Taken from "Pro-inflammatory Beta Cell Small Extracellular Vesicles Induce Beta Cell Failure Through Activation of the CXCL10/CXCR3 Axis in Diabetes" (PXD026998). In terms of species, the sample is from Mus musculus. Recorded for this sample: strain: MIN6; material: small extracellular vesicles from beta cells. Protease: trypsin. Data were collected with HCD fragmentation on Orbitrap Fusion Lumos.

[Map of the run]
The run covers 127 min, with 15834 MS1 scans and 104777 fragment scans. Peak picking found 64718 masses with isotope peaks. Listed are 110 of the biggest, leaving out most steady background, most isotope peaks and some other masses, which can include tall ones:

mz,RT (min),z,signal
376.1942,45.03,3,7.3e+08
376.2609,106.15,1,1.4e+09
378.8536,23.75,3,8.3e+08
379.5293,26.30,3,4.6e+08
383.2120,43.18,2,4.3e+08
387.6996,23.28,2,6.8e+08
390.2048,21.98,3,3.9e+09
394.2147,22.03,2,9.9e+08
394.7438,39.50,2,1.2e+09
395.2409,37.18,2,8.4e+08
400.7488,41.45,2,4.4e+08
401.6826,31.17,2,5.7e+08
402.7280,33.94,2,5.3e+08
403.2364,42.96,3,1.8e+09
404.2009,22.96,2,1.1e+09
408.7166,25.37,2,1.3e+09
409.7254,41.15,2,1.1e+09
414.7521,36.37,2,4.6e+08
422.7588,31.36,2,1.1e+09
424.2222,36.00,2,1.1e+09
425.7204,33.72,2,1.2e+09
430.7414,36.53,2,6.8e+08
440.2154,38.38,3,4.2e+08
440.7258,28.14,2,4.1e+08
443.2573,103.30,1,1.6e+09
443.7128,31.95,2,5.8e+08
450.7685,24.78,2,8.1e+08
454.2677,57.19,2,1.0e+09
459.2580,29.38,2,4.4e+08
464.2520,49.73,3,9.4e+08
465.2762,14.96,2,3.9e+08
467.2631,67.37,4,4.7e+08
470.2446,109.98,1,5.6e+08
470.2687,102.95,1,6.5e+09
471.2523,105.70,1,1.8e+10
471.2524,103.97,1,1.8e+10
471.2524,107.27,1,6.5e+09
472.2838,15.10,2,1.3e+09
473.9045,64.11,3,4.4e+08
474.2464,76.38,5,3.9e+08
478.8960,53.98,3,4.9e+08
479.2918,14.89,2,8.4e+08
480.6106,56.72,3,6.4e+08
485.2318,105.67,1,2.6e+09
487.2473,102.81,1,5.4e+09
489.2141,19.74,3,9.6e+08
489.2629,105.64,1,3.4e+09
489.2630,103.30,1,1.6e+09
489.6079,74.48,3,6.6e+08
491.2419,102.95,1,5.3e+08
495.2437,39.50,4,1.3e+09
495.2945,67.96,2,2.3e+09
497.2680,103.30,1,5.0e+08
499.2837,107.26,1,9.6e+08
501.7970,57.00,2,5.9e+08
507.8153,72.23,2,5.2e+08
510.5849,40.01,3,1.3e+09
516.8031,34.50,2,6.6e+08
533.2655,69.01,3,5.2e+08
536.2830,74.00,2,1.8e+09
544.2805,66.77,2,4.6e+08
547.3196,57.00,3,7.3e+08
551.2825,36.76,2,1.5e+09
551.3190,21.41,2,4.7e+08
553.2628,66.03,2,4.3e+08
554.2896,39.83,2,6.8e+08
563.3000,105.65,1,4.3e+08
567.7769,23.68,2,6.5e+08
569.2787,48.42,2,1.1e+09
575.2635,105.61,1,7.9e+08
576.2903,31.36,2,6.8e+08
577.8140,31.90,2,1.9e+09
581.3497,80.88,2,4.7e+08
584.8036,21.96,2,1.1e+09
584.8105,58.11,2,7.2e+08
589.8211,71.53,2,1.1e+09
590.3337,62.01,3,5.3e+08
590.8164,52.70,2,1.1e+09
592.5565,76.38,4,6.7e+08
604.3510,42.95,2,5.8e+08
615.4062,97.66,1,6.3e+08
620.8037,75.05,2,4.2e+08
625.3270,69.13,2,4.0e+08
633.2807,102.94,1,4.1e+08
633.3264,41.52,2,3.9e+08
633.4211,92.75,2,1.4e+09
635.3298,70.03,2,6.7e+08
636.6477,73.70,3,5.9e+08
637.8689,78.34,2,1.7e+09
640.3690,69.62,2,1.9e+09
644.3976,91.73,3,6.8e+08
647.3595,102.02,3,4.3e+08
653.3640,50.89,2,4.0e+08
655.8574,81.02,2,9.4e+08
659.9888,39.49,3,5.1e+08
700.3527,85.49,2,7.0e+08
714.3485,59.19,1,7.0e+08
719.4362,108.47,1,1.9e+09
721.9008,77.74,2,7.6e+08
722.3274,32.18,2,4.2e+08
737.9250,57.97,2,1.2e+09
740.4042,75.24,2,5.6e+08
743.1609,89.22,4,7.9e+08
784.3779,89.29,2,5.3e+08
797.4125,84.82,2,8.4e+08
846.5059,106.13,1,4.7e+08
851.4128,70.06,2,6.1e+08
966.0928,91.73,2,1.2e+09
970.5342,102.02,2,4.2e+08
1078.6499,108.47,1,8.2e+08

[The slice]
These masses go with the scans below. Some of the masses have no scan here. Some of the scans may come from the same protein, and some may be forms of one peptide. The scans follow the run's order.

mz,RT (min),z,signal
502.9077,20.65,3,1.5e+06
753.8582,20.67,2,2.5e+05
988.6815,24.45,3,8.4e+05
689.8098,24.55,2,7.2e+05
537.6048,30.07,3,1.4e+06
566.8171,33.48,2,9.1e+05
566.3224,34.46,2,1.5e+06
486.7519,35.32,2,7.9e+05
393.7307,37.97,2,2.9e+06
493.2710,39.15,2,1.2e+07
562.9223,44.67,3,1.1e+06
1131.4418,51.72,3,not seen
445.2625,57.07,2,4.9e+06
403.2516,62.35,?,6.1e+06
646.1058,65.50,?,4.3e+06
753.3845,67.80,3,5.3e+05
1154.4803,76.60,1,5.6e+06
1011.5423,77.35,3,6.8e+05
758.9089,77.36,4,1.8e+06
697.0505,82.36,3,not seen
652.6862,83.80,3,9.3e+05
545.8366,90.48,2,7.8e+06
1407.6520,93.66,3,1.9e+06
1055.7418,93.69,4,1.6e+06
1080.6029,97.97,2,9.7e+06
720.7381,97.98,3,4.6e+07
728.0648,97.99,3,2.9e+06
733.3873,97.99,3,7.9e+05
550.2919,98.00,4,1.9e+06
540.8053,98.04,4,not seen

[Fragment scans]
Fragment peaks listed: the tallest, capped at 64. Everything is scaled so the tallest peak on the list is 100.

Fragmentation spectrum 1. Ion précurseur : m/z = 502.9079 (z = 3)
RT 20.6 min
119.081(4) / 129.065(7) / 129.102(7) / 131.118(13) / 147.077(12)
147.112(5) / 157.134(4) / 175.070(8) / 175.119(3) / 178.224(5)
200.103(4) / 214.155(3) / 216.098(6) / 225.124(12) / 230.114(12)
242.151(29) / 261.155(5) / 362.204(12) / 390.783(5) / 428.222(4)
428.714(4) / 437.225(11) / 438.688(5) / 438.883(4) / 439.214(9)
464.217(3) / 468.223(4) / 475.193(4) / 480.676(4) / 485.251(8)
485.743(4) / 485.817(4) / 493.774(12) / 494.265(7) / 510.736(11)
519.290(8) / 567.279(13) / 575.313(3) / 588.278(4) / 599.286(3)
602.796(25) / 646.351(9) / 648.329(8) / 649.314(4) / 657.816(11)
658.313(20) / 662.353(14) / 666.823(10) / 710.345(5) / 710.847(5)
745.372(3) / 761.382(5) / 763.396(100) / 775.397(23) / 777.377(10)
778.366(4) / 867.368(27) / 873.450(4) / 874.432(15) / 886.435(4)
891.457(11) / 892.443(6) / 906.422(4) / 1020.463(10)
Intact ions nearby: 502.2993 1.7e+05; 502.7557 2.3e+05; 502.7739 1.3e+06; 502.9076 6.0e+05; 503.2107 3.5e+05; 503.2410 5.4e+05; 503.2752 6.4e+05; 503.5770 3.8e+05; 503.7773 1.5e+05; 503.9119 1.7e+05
Ion assignments: 129.102 = y1-H2O, 147.077 = a2, 147.112 = y1, 175.070 = b2, 510.736 = y8^2+, 519.290 = y4, 567.279 = y9^2+, 602.796 = y10^2+, 648.329 = y5, 657.816 = y11-H2O^2+, 658.313 = y11-NH3^2+, 666.823 = y11^2+, 710.345 = y12^2+, 710.847 = y12^2+ iso1, 777.377 = y6, 906.422 = y7, 1020.463 = y8
Proposed peptides:
  SSQALNEEESERK, secure, 99%

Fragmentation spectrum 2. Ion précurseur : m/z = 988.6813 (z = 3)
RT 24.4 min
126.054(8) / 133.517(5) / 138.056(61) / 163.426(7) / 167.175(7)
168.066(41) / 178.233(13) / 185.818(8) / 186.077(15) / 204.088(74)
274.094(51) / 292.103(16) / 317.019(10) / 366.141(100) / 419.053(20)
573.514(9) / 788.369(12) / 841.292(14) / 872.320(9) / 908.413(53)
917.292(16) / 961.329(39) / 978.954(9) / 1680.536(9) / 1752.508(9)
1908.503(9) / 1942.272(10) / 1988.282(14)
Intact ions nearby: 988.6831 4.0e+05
Ion assignments: no ion series assigned
Proposed peptides: none found

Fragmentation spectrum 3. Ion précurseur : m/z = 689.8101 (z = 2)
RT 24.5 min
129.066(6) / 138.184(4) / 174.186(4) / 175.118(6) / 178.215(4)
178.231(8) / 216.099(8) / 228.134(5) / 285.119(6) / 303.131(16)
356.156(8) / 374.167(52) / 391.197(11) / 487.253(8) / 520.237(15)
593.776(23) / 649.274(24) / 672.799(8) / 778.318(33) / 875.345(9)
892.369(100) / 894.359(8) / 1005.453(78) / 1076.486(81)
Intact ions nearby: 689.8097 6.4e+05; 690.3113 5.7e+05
Compared with scan 1, this peptide measures about 128.10 Da lighter. Moved by the same mass: that scan's y4 to 391.197 (y3 here), y5 to 520.237 (y4 here), y6 to 649.274 (y5 here), y7 to 778.318 (y6 here), y8 to 892.369 (y7 here).
Ion assignments: 175.118 = y1, 216.099 = int SQ, 228.134 = int LN, 285.119 = b3-H2O, 303.131 = b3, 356.156 = b4-H2O, 374.167 = b4, 391.197 = y3, 487.253 = b5, 520.237 = y4, 593.776 = y10-H2O^2+, 649.274 = y5, 778.318 = y6, 875.345 = y7-NH3, 892.369 = y7, 1005.453 = y8, 1076.486 = y9
Proposed peptides:
  SSQALNEEESER, secure, 99%

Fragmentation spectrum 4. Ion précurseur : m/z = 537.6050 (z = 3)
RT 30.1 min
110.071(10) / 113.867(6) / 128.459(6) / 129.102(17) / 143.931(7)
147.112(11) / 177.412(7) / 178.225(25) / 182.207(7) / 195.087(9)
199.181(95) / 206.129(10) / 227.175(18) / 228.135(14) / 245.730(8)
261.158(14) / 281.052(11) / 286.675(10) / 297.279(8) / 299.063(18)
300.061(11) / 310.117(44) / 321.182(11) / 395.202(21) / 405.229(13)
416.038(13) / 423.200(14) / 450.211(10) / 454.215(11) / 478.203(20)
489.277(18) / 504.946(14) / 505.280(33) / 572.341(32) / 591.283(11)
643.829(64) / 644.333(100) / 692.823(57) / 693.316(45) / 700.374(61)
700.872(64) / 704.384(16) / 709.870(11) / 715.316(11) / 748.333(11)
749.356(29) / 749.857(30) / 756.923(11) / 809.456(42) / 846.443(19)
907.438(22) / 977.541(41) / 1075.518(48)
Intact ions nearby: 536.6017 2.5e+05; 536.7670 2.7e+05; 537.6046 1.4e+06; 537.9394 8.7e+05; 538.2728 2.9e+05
Ion assignments: 110.071 = H immonium, 129.102 = y1-H2O, 147.112 = y1, 195.087 = int GH, 199.181 = a2, 227.175 = b2, 286.675 = y5^2+, 310.117 = int DGH, 321.182 = y6-H3PO4^2+, 405.229 = y8-H3PO4^2+, 423.200 = int LDGH, 454.215 = y8^2+, 489.277 = y10-H3PO4^2+, 504.946 = parent-H3PO4^3+, 572.341 = y5, 643.829 = y13-H3PO4^2+, 644.333 = y13-H3PO4^2+ iso1, 692.823 = y13^2+, 700.374 = y14-H3PO4^2+, 700.872 = y14-H3PO4^2+ iso1, 704.384 = b7, 749.356 = y14^2+, 749.857 = y14^2+ iso1, 809.456 = y8-H3PO4, 907.438 = y8, 977.541 = y10-H3PO4, 1075.518 = y10
Proposed peptides:
  LLDGHPAPAS[+79.9663]PAKEK, secure, 98%

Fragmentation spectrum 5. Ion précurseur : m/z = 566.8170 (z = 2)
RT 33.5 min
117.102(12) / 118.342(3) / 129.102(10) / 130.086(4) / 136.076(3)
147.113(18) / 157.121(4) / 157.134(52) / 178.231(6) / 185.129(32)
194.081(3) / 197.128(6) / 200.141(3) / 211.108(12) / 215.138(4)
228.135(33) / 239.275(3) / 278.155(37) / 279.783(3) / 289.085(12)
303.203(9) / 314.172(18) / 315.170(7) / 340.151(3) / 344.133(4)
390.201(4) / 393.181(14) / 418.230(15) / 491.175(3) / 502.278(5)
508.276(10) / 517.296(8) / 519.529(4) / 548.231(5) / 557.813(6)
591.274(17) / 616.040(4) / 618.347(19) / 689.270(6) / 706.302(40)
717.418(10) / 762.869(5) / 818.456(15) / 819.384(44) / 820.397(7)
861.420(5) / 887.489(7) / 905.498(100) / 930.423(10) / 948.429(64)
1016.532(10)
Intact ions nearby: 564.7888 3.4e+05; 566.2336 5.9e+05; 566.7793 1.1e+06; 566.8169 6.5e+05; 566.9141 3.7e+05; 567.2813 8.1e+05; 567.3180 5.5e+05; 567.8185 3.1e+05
Ion assignments: 129.102 = y1-H2O, 130.086 = y1-NH3, 147.113 = y1, 200.141 = a2, 211.108 = b2-NH3, 228.135 = b2, 303.203 = y3, 315.170 = b3, 418.230 = y4, 508.276 = y10-H2O^2+, 517.296 = y5, 557.813 = parent-H2O^2+, 618.347 = y6, 717.418 = y7, 818.456 = y8, 887.489 = y9-H2O, 905.498 = y9, 1016.532 = y10-NH3
Proposed peptides:
  VQSTVTVN[+0.9840]GVK, secure, 99%

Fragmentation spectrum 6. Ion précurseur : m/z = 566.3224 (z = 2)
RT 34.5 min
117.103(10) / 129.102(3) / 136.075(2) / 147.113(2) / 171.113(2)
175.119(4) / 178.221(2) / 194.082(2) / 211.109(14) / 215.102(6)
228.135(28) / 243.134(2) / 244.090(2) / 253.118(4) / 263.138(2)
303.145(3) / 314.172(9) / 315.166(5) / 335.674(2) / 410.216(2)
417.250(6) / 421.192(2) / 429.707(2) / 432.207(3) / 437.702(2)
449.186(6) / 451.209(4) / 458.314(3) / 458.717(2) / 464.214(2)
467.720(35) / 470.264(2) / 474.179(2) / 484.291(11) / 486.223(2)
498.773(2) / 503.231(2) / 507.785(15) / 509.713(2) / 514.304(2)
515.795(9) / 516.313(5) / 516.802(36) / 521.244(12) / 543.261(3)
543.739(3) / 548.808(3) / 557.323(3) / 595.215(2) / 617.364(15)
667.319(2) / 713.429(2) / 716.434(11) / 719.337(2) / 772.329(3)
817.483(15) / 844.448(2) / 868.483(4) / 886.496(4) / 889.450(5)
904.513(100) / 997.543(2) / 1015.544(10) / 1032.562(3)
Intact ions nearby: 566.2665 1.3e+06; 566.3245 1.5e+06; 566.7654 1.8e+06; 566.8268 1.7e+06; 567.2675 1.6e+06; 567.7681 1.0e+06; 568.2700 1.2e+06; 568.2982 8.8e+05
Against scan 5, the neutral mass is about 0.99 Da lighter. Recurring here: that scan's b2, b3 and y1. Shifted by that mass: that scan's y4 to 417.250, y5 to 516.313, y6 to 617.364, y7 to 716.434, y8 to 817.483.
Ion assignments: 129.102 = y1-H2O, 147.113 = y1, 211.109 = b2-NH3, 228.135 = b2, 315.166 = b3, 417.250 = y4, 507.785 = y10-H2O^2+, 516.313 = y5, 557.323 = parent-H2O^2+, 617.364 = y6, 716.434 = y7, 817.483 = y8, 886.496 = y9-H2O, 904.513 = y9, 1015.544 = y10-NH3, 1032.562 = y10
Proposed peptides:
  VQSTVTVNGVK, secure, 99%

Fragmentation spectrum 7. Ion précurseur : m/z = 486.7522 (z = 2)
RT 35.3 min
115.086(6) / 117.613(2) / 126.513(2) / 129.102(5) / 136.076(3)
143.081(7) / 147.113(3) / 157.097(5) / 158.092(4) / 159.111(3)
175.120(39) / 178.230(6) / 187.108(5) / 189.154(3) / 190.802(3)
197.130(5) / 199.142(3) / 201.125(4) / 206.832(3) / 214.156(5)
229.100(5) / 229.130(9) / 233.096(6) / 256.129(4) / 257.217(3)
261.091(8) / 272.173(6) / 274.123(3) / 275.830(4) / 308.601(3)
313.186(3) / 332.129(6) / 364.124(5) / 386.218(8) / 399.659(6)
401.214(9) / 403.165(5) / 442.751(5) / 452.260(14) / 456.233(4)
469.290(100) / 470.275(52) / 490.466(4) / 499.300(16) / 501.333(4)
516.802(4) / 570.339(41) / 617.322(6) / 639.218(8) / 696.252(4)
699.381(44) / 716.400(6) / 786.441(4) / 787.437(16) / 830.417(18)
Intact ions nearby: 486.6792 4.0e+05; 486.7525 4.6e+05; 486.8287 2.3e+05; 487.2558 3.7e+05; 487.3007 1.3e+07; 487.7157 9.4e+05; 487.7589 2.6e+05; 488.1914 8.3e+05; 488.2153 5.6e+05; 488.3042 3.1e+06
Ion assignments: 115.086 = a2, 143.081 = b2, 158.092 = y1-NH3, 175.120 = y1, 272.173 = y2, 274.123 = b3, 332.129 = int AME, 386.218 = y3, 403.165 = b4, 499.300 = y4, 570.339 = y5, 699.381 = y6, 830.417 = y7
Proposed peptides:
  AAMEAINPR, secure, 99%

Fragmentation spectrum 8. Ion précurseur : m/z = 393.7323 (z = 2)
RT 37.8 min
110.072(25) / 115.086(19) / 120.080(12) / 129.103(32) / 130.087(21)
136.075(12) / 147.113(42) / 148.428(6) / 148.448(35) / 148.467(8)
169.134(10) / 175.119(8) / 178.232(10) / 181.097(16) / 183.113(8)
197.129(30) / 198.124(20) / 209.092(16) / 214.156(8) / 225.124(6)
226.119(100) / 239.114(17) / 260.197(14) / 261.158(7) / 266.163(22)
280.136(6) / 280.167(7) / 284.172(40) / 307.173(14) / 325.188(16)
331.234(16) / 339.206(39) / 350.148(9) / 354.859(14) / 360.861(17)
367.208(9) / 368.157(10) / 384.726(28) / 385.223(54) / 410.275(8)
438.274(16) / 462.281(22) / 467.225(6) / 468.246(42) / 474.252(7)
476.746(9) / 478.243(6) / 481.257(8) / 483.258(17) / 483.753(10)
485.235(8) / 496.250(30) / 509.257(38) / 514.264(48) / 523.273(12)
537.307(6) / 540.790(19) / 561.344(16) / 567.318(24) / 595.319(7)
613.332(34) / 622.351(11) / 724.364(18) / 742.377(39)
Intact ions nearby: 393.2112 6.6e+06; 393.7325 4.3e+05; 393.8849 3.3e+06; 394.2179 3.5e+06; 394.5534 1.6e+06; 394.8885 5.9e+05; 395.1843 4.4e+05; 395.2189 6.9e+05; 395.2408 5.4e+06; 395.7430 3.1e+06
Ion assignments: 129.103 = y1-H2O, 130.087 = y1-NH3, 147.113 = y1, 198.124 = a2, 209.092 = b2-NH3, 226.119 = b2, 260.197 = y2, 325.188 = b3, 331.234 = y3, 384.726 = parent-H2O^2+, 385.223 = parent-NH3^2+, 462.281 = y4, 509.257 = b5-H2O, 561.344 = y5
Proposed peptides:
  QPVMAIK, probable, 95%
Looks chimeric with: VPQIEVETHK, 3+, precursor 393.88. Ions: 197.129 = b2, 284.172 = y2, 438.274 = b4, 514.264 = y4, 567.318 = b5, 613.332 = y5, 742.377 = y6

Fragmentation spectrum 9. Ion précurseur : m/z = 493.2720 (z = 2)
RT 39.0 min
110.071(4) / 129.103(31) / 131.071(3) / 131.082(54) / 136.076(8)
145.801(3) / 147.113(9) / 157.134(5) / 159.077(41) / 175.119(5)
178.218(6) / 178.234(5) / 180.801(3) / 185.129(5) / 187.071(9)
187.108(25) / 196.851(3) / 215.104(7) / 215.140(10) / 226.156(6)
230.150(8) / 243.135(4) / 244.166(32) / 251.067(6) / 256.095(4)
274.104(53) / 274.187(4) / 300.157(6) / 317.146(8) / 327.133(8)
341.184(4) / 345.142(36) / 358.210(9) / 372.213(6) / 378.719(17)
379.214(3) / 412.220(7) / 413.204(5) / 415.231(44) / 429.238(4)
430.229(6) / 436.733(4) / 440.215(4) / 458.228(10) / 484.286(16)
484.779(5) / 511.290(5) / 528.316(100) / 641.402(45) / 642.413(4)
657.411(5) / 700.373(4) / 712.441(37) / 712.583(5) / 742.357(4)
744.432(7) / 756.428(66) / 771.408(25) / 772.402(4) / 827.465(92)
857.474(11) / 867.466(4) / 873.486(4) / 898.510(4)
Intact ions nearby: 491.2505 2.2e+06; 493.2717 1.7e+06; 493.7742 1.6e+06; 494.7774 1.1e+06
Ion assignments: 129.103 = y1-H2O, 131.082 = a2, 147.113 = y1, 157.134 = int AI-CO, 159.077 = b2, 185.129 = int AI, 187.071 = int AD, 226.156 = y2-H2O, 244.166 = y2, 256.095 = b3-H2O, 274.104 = b3, 300.157 = int DAI, 317.146 = a4, 327.133 = b4-H2O, 341.184 = y3-NH3, 345.142 = b4, 358.210 = y3, 415.231 = y4, 430.229 = a5, 440.215 = b5-H2O, 458.228 = b5, 511.290 = y5-NH3, 528.316 = y5, 641.402 = y6, 712.441 = y7, 827.465 = y8, 898.510 = y9
Proposed peptides:
  SADAILGNPK, secure, 99%

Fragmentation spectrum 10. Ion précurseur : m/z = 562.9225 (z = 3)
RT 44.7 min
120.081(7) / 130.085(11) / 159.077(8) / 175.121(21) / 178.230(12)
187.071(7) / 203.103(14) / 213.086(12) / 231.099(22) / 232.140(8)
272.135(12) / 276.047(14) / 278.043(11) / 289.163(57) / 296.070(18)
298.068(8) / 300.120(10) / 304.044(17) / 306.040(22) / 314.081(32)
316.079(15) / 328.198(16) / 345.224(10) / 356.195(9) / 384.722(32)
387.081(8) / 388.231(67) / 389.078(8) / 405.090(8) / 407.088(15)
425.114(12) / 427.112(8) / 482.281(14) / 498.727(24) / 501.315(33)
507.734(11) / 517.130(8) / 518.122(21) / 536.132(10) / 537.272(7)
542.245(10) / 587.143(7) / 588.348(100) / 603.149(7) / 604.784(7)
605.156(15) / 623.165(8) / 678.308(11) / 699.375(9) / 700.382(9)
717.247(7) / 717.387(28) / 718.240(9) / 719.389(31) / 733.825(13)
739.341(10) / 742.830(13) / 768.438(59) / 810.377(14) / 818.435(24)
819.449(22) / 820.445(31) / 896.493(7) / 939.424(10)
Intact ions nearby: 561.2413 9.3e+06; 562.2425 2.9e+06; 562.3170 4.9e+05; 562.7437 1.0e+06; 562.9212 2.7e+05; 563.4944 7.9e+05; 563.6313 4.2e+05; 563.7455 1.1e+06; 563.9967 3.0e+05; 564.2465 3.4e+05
Ion assignments: 175.121 = y1, 203.103 = b2, 232.140 = y2, 328.198 = y3-NH3, 345.224 = y3, 482.281 = y4, 604.784 = y10-H2O^2+, 678.308 = y11^2+, 733.825 = y12-H2O^2+, 742.830 = y12^2+
Proposed peptides:
  TTEEEEEDELHIGR, probable, 90%

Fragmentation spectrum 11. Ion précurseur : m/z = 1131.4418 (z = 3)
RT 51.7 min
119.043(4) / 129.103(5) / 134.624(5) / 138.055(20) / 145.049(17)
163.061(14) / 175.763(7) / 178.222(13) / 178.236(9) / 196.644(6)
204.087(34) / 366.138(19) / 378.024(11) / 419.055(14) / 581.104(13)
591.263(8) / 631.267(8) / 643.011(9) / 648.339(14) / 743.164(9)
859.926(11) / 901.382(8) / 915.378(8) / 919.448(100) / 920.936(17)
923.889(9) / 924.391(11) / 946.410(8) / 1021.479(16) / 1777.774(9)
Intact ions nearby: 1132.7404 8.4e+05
Ion assignments: no ion series assigned
Proposed peptides: unknown

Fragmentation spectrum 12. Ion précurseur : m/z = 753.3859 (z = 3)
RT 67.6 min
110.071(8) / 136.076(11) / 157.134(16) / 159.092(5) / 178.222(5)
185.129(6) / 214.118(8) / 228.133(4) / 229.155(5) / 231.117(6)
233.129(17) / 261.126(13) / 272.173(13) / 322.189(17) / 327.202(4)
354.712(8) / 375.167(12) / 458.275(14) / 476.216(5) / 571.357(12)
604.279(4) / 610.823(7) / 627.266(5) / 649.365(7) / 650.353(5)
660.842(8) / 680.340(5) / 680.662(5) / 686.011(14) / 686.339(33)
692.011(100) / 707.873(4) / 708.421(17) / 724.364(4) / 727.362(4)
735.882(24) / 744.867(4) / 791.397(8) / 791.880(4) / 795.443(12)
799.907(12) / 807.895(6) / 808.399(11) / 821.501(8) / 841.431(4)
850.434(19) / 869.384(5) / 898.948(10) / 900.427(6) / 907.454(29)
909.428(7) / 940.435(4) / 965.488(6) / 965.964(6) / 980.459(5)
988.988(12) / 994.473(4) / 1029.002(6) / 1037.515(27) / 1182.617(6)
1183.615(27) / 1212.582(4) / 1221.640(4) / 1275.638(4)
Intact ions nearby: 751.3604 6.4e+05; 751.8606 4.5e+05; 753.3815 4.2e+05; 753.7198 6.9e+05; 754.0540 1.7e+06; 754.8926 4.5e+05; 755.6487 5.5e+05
Ion assignments: 110.071 = H immonium, 136.076 = Y immonium, 157.134 = a2, 185.129 = b2, 233.129 = int PY-CO, 261.126 = int PY, 272.173 = y2, 354.712 = y6^2+, 375.167 = int PYN, 458.275 = y4, 476.216 = int PYNT, 571.357 = y5, 604.279 = int PYNTQ, 650.353 = y11^2+, 692.011 = y18^3+, 708.421 = y6, 727.362 = y13-NH3^2+, 735.882 = y13^2+, 791.397 = y14-NH3^2+, 799.907 = y14^2+, 821.501 = y7, 841.431 = y15-H2O^2+, 850.434 = y15^2+, 898.948 = y16-NH3^2+, 907.454 = y16^2+, 980.459 = y17-NH3^2+, 988.988 = y17^2+, 1029.002 = y18-NH3^2+, 1037.515 = y18^2+
Proposed peptides:
  ALPYNTQGNSNNYLHLSVPR, secure, 99%

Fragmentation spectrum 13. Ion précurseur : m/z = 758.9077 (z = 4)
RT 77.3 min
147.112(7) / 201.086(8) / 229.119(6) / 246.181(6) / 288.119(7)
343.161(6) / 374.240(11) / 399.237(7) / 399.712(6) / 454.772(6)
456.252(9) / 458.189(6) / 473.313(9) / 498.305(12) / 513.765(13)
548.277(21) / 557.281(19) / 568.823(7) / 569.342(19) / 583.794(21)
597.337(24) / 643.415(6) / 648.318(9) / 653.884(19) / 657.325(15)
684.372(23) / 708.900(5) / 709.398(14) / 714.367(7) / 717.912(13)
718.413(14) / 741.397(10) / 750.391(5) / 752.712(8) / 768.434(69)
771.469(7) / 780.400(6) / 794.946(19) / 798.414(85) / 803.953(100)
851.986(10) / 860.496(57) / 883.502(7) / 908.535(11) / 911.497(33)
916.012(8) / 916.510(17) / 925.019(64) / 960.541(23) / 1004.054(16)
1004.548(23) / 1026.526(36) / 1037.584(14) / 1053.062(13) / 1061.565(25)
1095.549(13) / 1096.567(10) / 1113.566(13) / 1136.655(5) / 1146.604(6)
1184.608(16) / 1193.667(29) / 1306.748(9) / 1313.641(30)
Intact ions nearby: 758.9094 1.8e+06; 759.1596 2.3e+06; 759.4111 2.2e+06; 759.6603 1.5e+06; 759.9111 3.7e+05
Ion assignments: 147.112 = y1, 201.086 = int AE, 229.119 = int EV, 246.181 = y2, 288.119 = int SAE, 343.161 = int VADG, 374.240 = y4, 399.237 = b3, 399.712 = b8^2+, 454.772 = y9^2+, 456.252 = b9^2+, 473.313 = y5, 498.305 = b4, 513.765 = b10^2+, 548.277 = b11-H2O^2+, 557.281 = b11^2+, 568.823 = y11^2+, 569.342 = b5, 583.794 = b12-H2O^2+, 597.337 = y12^2+, 643.415 = y7, 648.318 = b13-H2O^2+, 653.884 = y13^2+, 657.325 = b13^2+, 684.372 = b6, 708.900 = y14-H2O^2+, 709.398 = y14-NH3^2+, 717.912 = y14^2+, 718.413 = y14^2+ iso1, 741.397 = b7, 768.434 = y15^2+, 771.469 = y8, 780.400 = b8-H2O, 794.946 = y16-H2O^2+, 798.414 = b8, 803.953 = y16^2+, 851.986 = y17-NH3^2+, 860.496 = y17^2+, 883.502 = a9, 908.535 = y9, 911.497 = b9, 916.012 = y18-H2O^2+, 916.510 = y18-NH3^2+, 925.019 = y18^2+, 960.541 = y19^2+, 1004.054 = y20^2+, 1004.548 = y20^2+ iso1, 1026.526 = b10, 1037.584 = y10, 1053.062 = y21-NH3^2+, 1061.565 = y21^2+, 1095.549 = b11-H2O, 1113.566 = b11, 1136.655 = y11, 1146.604 = y23^2+, 1184.608 = b12, 1193.667 = y12, 1306.748 = y13, 1313.641 = b13
Proposed peptides:
  RLEVADGGLDSAELATQLGVEHQAVVGAVK, secure, 99%

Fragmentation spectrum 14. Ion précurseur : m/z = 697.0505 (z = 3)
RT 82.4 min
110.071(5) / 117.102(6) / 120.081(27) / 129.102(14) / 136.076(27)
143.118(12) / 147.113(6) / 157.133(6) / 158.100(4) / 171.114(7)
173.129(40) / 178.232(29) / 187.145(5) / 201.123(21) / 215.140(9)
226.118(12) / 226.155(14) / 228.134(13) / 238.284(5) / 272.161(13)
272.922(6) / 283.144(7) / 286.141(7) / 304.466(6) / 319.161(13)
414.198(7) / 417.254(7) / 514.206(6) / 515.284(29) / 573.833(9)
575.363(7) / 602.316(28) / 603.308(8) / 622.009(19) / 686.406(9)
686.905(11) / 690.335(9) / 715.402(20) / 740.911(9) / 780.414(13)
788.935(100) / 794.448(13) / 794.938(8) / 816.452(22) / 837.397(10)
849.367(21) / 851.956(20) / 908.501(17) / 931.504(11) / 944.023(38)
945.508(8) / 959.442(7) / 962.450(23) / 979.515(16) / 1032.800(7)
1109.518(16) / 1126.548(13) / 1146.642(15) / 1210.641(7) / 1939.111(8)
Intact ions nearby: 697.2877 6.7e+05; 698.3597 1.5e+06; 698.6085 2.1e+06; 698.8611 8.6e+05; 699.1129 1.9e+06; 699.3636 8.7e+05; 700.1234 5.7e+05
Ion assignments: no ion series assigned
Proposed peptides: no confident match

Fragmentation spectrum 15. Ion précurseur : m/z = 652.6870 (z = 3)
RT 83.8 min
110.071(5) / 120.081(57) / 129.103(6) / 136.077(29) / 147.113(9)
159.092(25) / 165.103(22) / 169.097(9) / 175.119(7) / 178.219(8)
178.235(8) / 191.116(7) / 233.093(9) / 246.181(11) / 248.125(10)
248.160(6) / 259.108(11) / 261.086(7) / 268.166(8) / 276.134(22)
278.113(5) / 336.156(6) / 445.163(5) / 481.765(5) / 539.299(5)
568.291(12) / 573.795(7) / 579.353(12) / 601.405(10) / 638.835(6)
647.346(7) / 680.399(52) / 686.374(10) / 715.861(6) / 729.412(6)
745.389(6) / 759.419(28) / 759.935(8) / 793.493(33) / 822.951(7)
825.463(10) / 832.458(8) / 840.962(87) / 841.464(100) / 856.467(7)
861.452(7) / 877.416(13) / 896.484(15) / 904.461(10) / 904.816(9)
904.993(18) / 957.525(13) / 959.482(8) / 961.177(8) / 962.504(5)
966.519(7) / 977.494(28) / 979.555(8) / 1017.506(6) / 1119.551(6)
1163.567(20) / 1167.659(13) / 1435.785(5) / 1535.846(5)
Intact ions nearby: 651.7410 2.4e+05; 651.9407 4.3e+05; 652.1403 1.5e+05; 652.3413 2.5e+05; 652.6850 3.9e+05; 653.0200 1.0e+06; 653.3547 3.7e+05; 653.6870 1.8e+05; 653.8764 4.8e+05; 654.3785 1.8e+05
Ion assignments: 120.081 = F immonium, 129.103 = y1-H2O, 136.077 = Y immonium, 147.113 = y1, 159.092 = W immonium, 246.181 = y2, 259.108 = b2-NH3, 276.134 = b2, 336.156 = int TAY, 481.765 = y8-NH3^2+, 579.353 = y5, 638.835 = b10^2+, 680.399 = y6, 715.861 = b12-H2O^2+, 759.419 = y13^2+, 793.493 = y7, 832.458 = y14-NH3^2+, 840.962 = y14^2+, 841.464 = y14^2+ iso1, 896.484 = y15-NH3^2+, 904.993 = y15^2+, 959.482 = b8-H2O, 977.494 = b8, 979.555 = y8, 1163.567 = b9, 1167.659 = y10
Proposed peptides:
  FQYRPPSTWLTAYVVK, secure, 99%

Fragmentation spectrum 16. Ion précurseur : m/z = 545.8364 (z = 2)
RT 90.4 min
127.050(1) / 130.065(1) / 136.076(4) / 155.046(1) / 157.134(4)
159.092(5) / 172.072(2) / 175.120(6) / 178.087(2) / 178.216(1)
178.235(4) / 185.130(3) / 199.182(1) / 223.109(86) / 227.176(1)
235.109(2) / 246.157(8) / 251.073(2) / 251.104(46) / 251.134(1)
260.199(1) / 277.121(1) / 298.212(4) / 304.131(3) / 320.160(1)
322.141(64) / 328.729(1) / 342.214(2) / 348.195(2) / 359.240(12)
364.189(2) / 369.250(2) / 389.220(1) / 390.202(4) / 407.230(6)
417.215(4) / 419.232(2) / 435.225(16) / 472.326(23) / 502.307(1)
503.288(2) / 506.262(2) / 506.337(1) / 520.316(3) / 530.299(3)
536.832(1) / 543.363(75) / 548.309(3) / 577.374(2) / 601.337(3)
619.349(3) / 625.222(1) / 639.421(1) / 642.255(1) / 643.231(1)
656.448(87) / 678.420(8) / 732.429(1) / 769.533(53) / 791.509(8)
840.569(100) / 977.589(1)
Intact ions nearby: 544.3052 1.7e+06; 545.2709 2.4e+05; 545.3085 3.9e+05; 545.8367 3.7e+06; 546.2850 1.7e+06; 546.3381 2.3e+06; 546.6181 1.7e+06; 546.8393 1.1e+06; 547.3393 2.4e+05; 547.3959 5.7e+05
Ion assignments: 136.076 = Y immonium, 175.120 = y1, 246.157 = y2, 342.214 = y3-NH3, 359.240 = y3, 472.326 = y4, 536.832 = parent-H2O^2+, 601.337 = b5-H2O, 619.349 = b5, 732.429 = b6, 977.589 = y8
Proposed peptides:
  LKVDYLIAR, probable, 90%
Looks chimeric with: GNSEGNTWLTAFVLK, 3+, precursor 546.28. Ions: 172.072 = b2, 260.199 = y2, 506.337 = y4, 577.374 = y5, 678.420 = y6, 791.509 = y7

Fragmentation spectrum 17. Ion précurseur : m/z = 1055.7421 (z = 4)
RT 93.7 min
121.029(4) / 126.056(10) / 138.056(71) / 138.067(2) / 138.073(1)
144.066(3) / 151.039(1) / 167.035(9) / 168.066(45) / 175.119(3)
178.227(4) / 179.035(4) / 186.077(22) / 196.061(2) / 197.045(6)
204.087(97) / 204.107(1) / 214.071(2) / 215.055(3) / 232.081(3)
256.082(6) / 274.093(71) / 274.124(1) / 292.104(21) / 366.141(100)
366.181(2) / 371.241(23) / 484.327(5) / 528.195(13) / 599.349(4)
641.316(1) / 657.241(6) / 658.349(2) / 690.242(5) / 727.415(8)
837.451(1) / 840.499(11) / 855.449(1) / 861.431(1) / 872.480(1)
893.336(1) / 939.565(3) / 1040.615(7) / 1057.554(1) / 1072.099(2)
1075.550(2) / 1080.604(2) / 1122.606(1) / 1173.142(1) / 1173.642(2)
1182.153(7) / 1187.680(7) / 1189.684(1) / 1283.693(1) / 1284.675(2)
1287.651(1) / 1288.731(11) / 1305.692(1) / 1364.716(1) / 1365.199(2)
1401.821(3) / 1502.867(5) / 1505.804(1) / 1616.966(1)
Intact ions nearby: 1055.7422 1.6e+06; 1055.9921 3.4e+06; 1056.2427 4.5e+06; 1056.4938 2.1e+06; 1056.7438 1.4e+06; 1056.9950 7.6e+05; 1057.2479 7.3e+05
Ion assignments: 138.056 = HexNAc fragment oxonium, 144.066 = HexNAc fragment oxonium, 168.066 = HexNAc-2H2O oxonium, 175.119 = y1, 186.077 = HexNAc-H2O oxonium, 204.087 = HexNAc oxonium, 274.093 = NeuAc-H2O oxonium, 292.104 = NeuAc oxonium, 366.141 = HexHexNAc oxonium, 371.241 = y3, 484.327 = y4, 528.195 = Hex2HexNAc oxonium, 599.349 = y5, 641.316 = b6-NH3, 657.241 = HexHexNAcNeuAc oxonium, 658.349 = b6, 727.415 = y6, 840.499 = y7, 855.449 = b8-NH3, 872.480 = b8, 939.565 = y8, 1040.615 = y9, 1080.604 = Y0^2+, 1182.153 = Y1^2+, 1187.680 = y10, 1283.693 = Y2^2+, 1288.731 = y11, 1364.716 = Y3^2+, 1401.821 = y12, 1502.867 = y13
Proposed peptides:
  VTNETLTLTFTVLQDIPVR plus an N-glycan near 2060 Da; its composition is open, probable, 90%

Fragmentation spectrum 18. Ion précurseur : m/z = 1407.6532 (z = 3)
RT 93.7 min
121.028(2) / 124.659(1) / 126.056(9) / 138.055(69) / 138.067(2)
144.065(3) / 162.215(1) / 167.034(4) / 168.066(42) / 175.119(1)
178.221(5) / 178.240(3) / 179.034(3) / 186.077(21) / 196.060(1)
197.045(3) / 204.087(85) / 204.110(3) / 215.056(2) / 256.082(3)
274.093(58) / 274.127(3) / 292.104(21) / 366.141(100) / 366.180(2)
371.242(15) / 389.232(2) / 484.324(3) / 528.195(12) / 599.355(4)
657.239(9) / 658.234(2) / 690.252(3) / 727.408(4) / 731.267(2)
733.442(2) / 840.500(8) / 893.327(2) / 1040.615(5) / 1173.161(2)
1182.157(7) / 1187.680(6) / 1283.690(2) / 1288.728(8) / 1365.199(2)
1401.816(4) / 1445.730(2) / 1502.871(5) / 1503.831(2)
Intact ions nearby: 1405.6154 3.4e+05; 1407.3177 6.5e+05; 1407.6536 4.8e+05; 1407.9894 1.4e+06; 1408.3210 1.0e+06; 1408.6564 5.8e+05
Ion assignments: 138.055 = HexNAc fragment oxonium, 144.065 = HexNAc fragment oxonium, 168.066 = HexNAc-2H2O oxonium, 175.119 = y1, 186.077 = HexNAc-H2O oxonium, 204.087 = HexNAc oxonium, 366.141 = HexHexNAc oxonium, 371.242 = y3, 484.324 = y4, 528.195 = Hex2HexNAc oxonium, 599.355 = y5, 727.408 = y6, 840.500 = y7, 1040.615 = y9, 1182.157 = Y1^2+, 1187.680 = y10, 1283.690 = Y2^2+, 1288.728 = y11, 1401.816 = y12, 1445.730 = Y4^2+, 1502.871 = y13
Proposed peptides:
  VTNETLTLTFTVLQDIPVR, glycosylated (about 2061 Da of glycan, composition uncertain), probable, 90%

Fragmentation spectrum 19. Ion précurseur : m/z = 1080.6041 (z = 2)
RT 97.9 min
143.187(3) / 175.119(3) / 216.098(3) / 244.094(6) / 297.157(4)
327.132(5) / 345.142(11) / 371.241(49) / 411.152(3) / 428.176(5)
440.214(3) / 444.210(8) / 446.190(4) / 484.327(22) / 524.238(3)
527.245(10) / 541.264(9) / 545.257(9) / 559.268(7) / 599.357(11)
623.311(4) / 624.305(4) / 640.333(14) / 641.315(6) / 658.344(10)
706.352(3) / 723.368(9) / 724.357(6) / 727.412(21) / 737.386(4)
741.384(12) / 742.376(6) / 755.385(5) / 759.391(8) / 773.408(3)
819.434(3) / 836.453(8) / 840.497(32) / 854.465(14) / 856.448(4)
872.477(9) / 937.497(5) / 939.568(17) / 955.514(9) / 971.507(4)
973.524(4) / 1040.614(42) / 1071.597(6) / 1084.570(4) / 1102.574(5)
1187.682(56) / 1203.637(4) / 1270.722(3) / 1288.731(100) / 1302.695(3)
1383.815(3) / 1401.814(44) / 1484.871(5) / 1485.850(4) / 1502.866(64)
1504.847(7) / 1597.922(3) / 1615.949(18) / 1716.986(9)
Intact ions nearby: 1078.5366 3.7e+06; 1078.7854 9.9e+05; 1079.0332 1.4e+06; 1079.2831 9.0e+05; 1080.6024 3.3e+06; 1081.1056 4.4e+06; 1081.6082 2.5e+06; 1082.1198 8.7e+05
Ion assignments: 175.119 = y1, 216.098 = int TN, 244.094 = int NE, 297.157 = b3-H2O, 327.132 = int TNE-H2O, 345.142 = int TNE, 371.241 = y3, 444.210 = b4, 446.190 = int TNET, 484.327 = y4, 527.245 = b5-H2O, 545.257 = b5, 599.357 = y5, 640.333 = b6-H2O, 641.315 = b6-NH3, 658.344 = b6, 727.412 = y6, 741.384 = b7-H2O, 759.391 = b7, 840.497 = y7, 854.465 = b8-H2O, 872.477 = b8, 939.568 = y8, 955.514 = b9-H2O, 973.524 = b9, 1040.614 = y9, 1071.597 = parent-H2O^2+, 1102.574 = b10-H2O, 1187.682 = y10, 1203.637 = b11-H2O, 1270.722 = y11-H2O, 1288.731 = y11, 1302.695 = b12-H2O, 1383.815 = y12-H2O, 1401.814 = y12, 1502.866 = y13, 1615.949 = y14, 1716.986 = y15
Proposed peptides:
  VTNETLTLTFTVLQDIPVR, secure, 99%

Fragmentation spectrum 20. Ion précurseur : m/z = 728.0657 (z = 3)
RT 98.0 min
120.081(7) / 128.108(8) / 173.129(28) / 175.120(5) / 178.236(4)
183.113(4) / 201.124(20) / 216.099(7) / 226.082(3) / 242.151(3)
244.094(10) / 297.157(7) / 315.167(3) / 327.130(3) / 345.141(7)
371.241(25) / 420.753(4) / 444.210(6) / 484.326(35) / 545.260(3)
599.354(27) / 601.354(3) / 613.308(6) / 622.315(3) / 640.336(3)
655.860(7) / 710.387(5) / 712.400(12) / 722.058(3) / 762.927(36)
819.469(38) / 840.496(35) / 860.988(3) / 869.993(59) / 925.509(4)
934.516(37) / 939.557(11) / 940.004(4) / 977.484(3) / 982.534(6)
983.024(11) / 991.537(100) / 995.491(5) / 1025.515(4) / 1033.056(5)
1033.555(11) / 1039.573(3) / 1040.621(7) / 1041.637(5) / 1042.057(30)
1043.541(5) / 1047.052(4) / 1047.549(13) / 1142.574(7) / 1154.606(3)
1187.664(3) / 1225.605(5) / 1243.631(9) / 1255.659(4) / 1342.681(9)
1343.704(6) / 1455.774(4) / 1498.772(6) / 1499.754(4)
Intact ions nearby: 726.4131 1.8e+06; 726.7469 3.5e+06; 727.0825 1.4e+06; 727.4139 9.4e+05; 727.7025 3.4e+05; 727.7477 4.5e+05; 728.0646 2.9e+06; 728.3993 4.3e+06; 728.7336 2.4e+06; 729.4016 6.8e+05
Ion assignments: no ion series assigned
Proposed peptides: none found

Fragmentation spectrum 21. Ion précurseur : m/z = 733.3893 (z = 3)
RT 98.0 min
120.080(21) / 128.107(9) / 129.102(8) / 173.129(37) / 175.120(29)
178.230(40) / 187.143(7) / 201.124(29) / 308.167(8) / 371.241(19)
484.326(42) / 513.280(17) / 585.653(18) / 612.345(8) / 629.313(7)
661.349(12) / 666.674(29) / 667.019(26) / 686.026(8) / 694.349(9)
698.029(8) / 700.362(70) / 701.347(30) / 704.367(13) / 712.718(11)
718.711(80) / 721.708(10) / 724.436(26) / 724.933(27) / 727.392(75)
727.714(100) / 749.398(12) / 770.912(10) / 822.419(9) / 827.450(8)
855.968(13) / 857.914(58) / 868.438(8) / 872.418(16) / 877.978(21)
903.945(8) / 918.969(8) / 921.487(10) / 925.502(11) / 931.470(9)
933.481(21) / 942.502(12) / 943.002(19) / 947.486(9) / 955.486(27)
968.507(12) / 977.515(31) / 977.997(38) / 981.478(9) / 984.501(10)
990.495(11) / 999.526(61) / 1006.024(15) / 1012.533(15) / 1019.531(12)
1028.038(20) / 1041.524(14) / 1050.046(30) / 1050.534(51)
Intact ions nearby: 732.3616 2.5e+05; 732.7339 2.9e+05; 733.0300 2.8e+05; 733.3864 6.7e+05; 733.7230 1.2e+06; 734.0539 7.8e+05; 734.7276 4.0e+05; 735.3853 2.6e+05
Compared with scan 19, the neutral mass is about 37.95 Da heavier. Recurring here: that scan's y1, y3 and y4. Moved by the same mass: scan 19's y8 to 977.515.
Ion assignments: 120.080 = F immonium, 173.129 = a2, 175.120 = y1, 201.124 = b2, 371.241 = y3, 484.326 = y4, 700.362 = y18^3+, 727.392 = parent-H2O^3+, 727.714 = parent-NH3^3+, 770.912 = y13^2+, 827.450 = y14^2+, 877.978 = y15^2+, 942.502 = y16^2+, 943.002 = y16^2+ iso1, 977.515 = y8, 999.526 = y17^2+, 1041.524 = y18-NH3^2+, 1050.046 = y18^2+
Proposed peptides:
  VTNETLTLTFTVLQDIPVR and a potassium ion in place of a proton (+37.956 Da), position not fixed by the fragments, probable, 90%

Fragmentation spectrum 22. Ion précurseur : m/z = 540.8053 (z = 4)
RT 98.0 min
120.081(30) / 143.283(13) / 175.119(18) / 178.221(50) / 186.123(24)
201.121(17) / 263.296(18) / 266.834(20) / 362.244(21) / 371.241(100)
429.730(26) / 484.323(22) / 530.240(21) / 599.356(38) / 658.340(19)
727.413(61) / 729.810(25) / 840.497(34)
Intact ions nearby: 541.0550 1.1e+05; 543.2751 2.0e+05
The same neutral mass as scan 19, at another charge and at about the same time. Recurring here: that scan's b6, y1, y3, y4, y5, y6 and y7.
Ion assignments: 120.081 = F immonium, 175.119 = y1, 186.123 = y3^2+, 201.121 = b2, 371.241 = y3, 484.323 = y4, 599.356 = y5, 658.340 = b6, 727.413 = y6, 840.497 = y7
Proposed peptides:
  VTNETLTLTFTVLQDIPVR, probable, 90%

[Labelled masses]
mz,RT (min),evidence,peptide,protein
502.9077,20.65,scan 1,SSQALNEEESERK,Tmem176b
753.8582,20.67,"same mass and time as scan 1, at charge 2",SSQALNEEESERK,Tmem176b
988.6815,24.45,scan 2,no label,-
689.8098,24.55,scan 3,SSQALNEEESER,Tmem176b
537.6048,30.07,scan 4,LLDGHPAPAS[+79.9663]PAKEK,Tmem176b
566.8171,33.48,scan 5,VQSTVTVN[+0.9840]GVK,Tmem176b
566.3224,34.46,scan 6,VQSTVTVNGVK,Tmem176b
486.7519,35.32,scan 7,AAMEAINPR,Elp1
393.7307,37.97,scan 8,QPVMAIK,Rpa1
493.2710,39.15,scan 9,SADAILGNPK,-
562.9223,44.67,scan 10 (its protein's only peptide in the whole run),TTEEEEEDELHIGR,Lrp8 (rests on one peptide)
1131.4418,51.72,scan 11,no label,-
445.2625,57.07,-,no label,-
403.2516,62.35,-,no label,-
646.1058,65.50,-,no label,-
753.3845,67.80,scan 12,ALPYNTQGNSNNYLHLSVPR,-
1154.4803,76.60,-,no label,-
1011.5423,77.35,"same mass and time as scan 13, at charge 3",RLEVADGGLDSAELATQLGVEHQAVVGAVK,Farsa
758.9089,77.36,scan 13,RLEVADGGLDSAELATQLGVEHQAVVGAVK,Farsa
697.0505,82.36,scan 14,no label,-
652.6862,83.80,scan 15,FQYRPPSTWLTAYVVK,-
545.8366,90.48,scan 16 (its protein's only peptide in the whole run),LKVDYLIAR,Rictor (rests on one peptide)
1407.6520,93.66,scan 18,VTNETLTLTFTVLQDIPVR carrying about 2061 Da of N-glycan of unsettled composition,-
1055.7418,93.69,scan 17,"VTNETLTLTFTVLQDIPVR, glycosylated (about 2060 Da of glycan, composition uncertain)",-
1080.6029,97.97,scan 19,VTNETLTLTFTVLQDIPVR,-
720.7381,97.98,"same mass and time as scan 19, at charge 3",VTNETLTLTFTVLQDIPVR,-
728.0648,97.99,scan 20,no label,-
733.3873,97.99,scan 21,VTNETLTLTFTVLQDIPVR with a potassium ion in place of a proton (+37.956 Da); the site is not settled,-
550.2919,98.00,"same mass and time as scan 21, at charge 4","VTNETLTLTFTVLQDIPVR, carrying a potassium ion in place of a proton (+37.956 Da) at an undetermined site",-
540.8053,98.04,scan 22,VTNETLTLTFTVLQDIPVR,-

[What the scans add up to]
- Scans 1, 3, 4, 5 and 6: 4 peptides of Transmembrane protein 176B (Tmem176b, Q9R1Q6). These scans cover residues 2-12 and 231-258 of its 263 residues.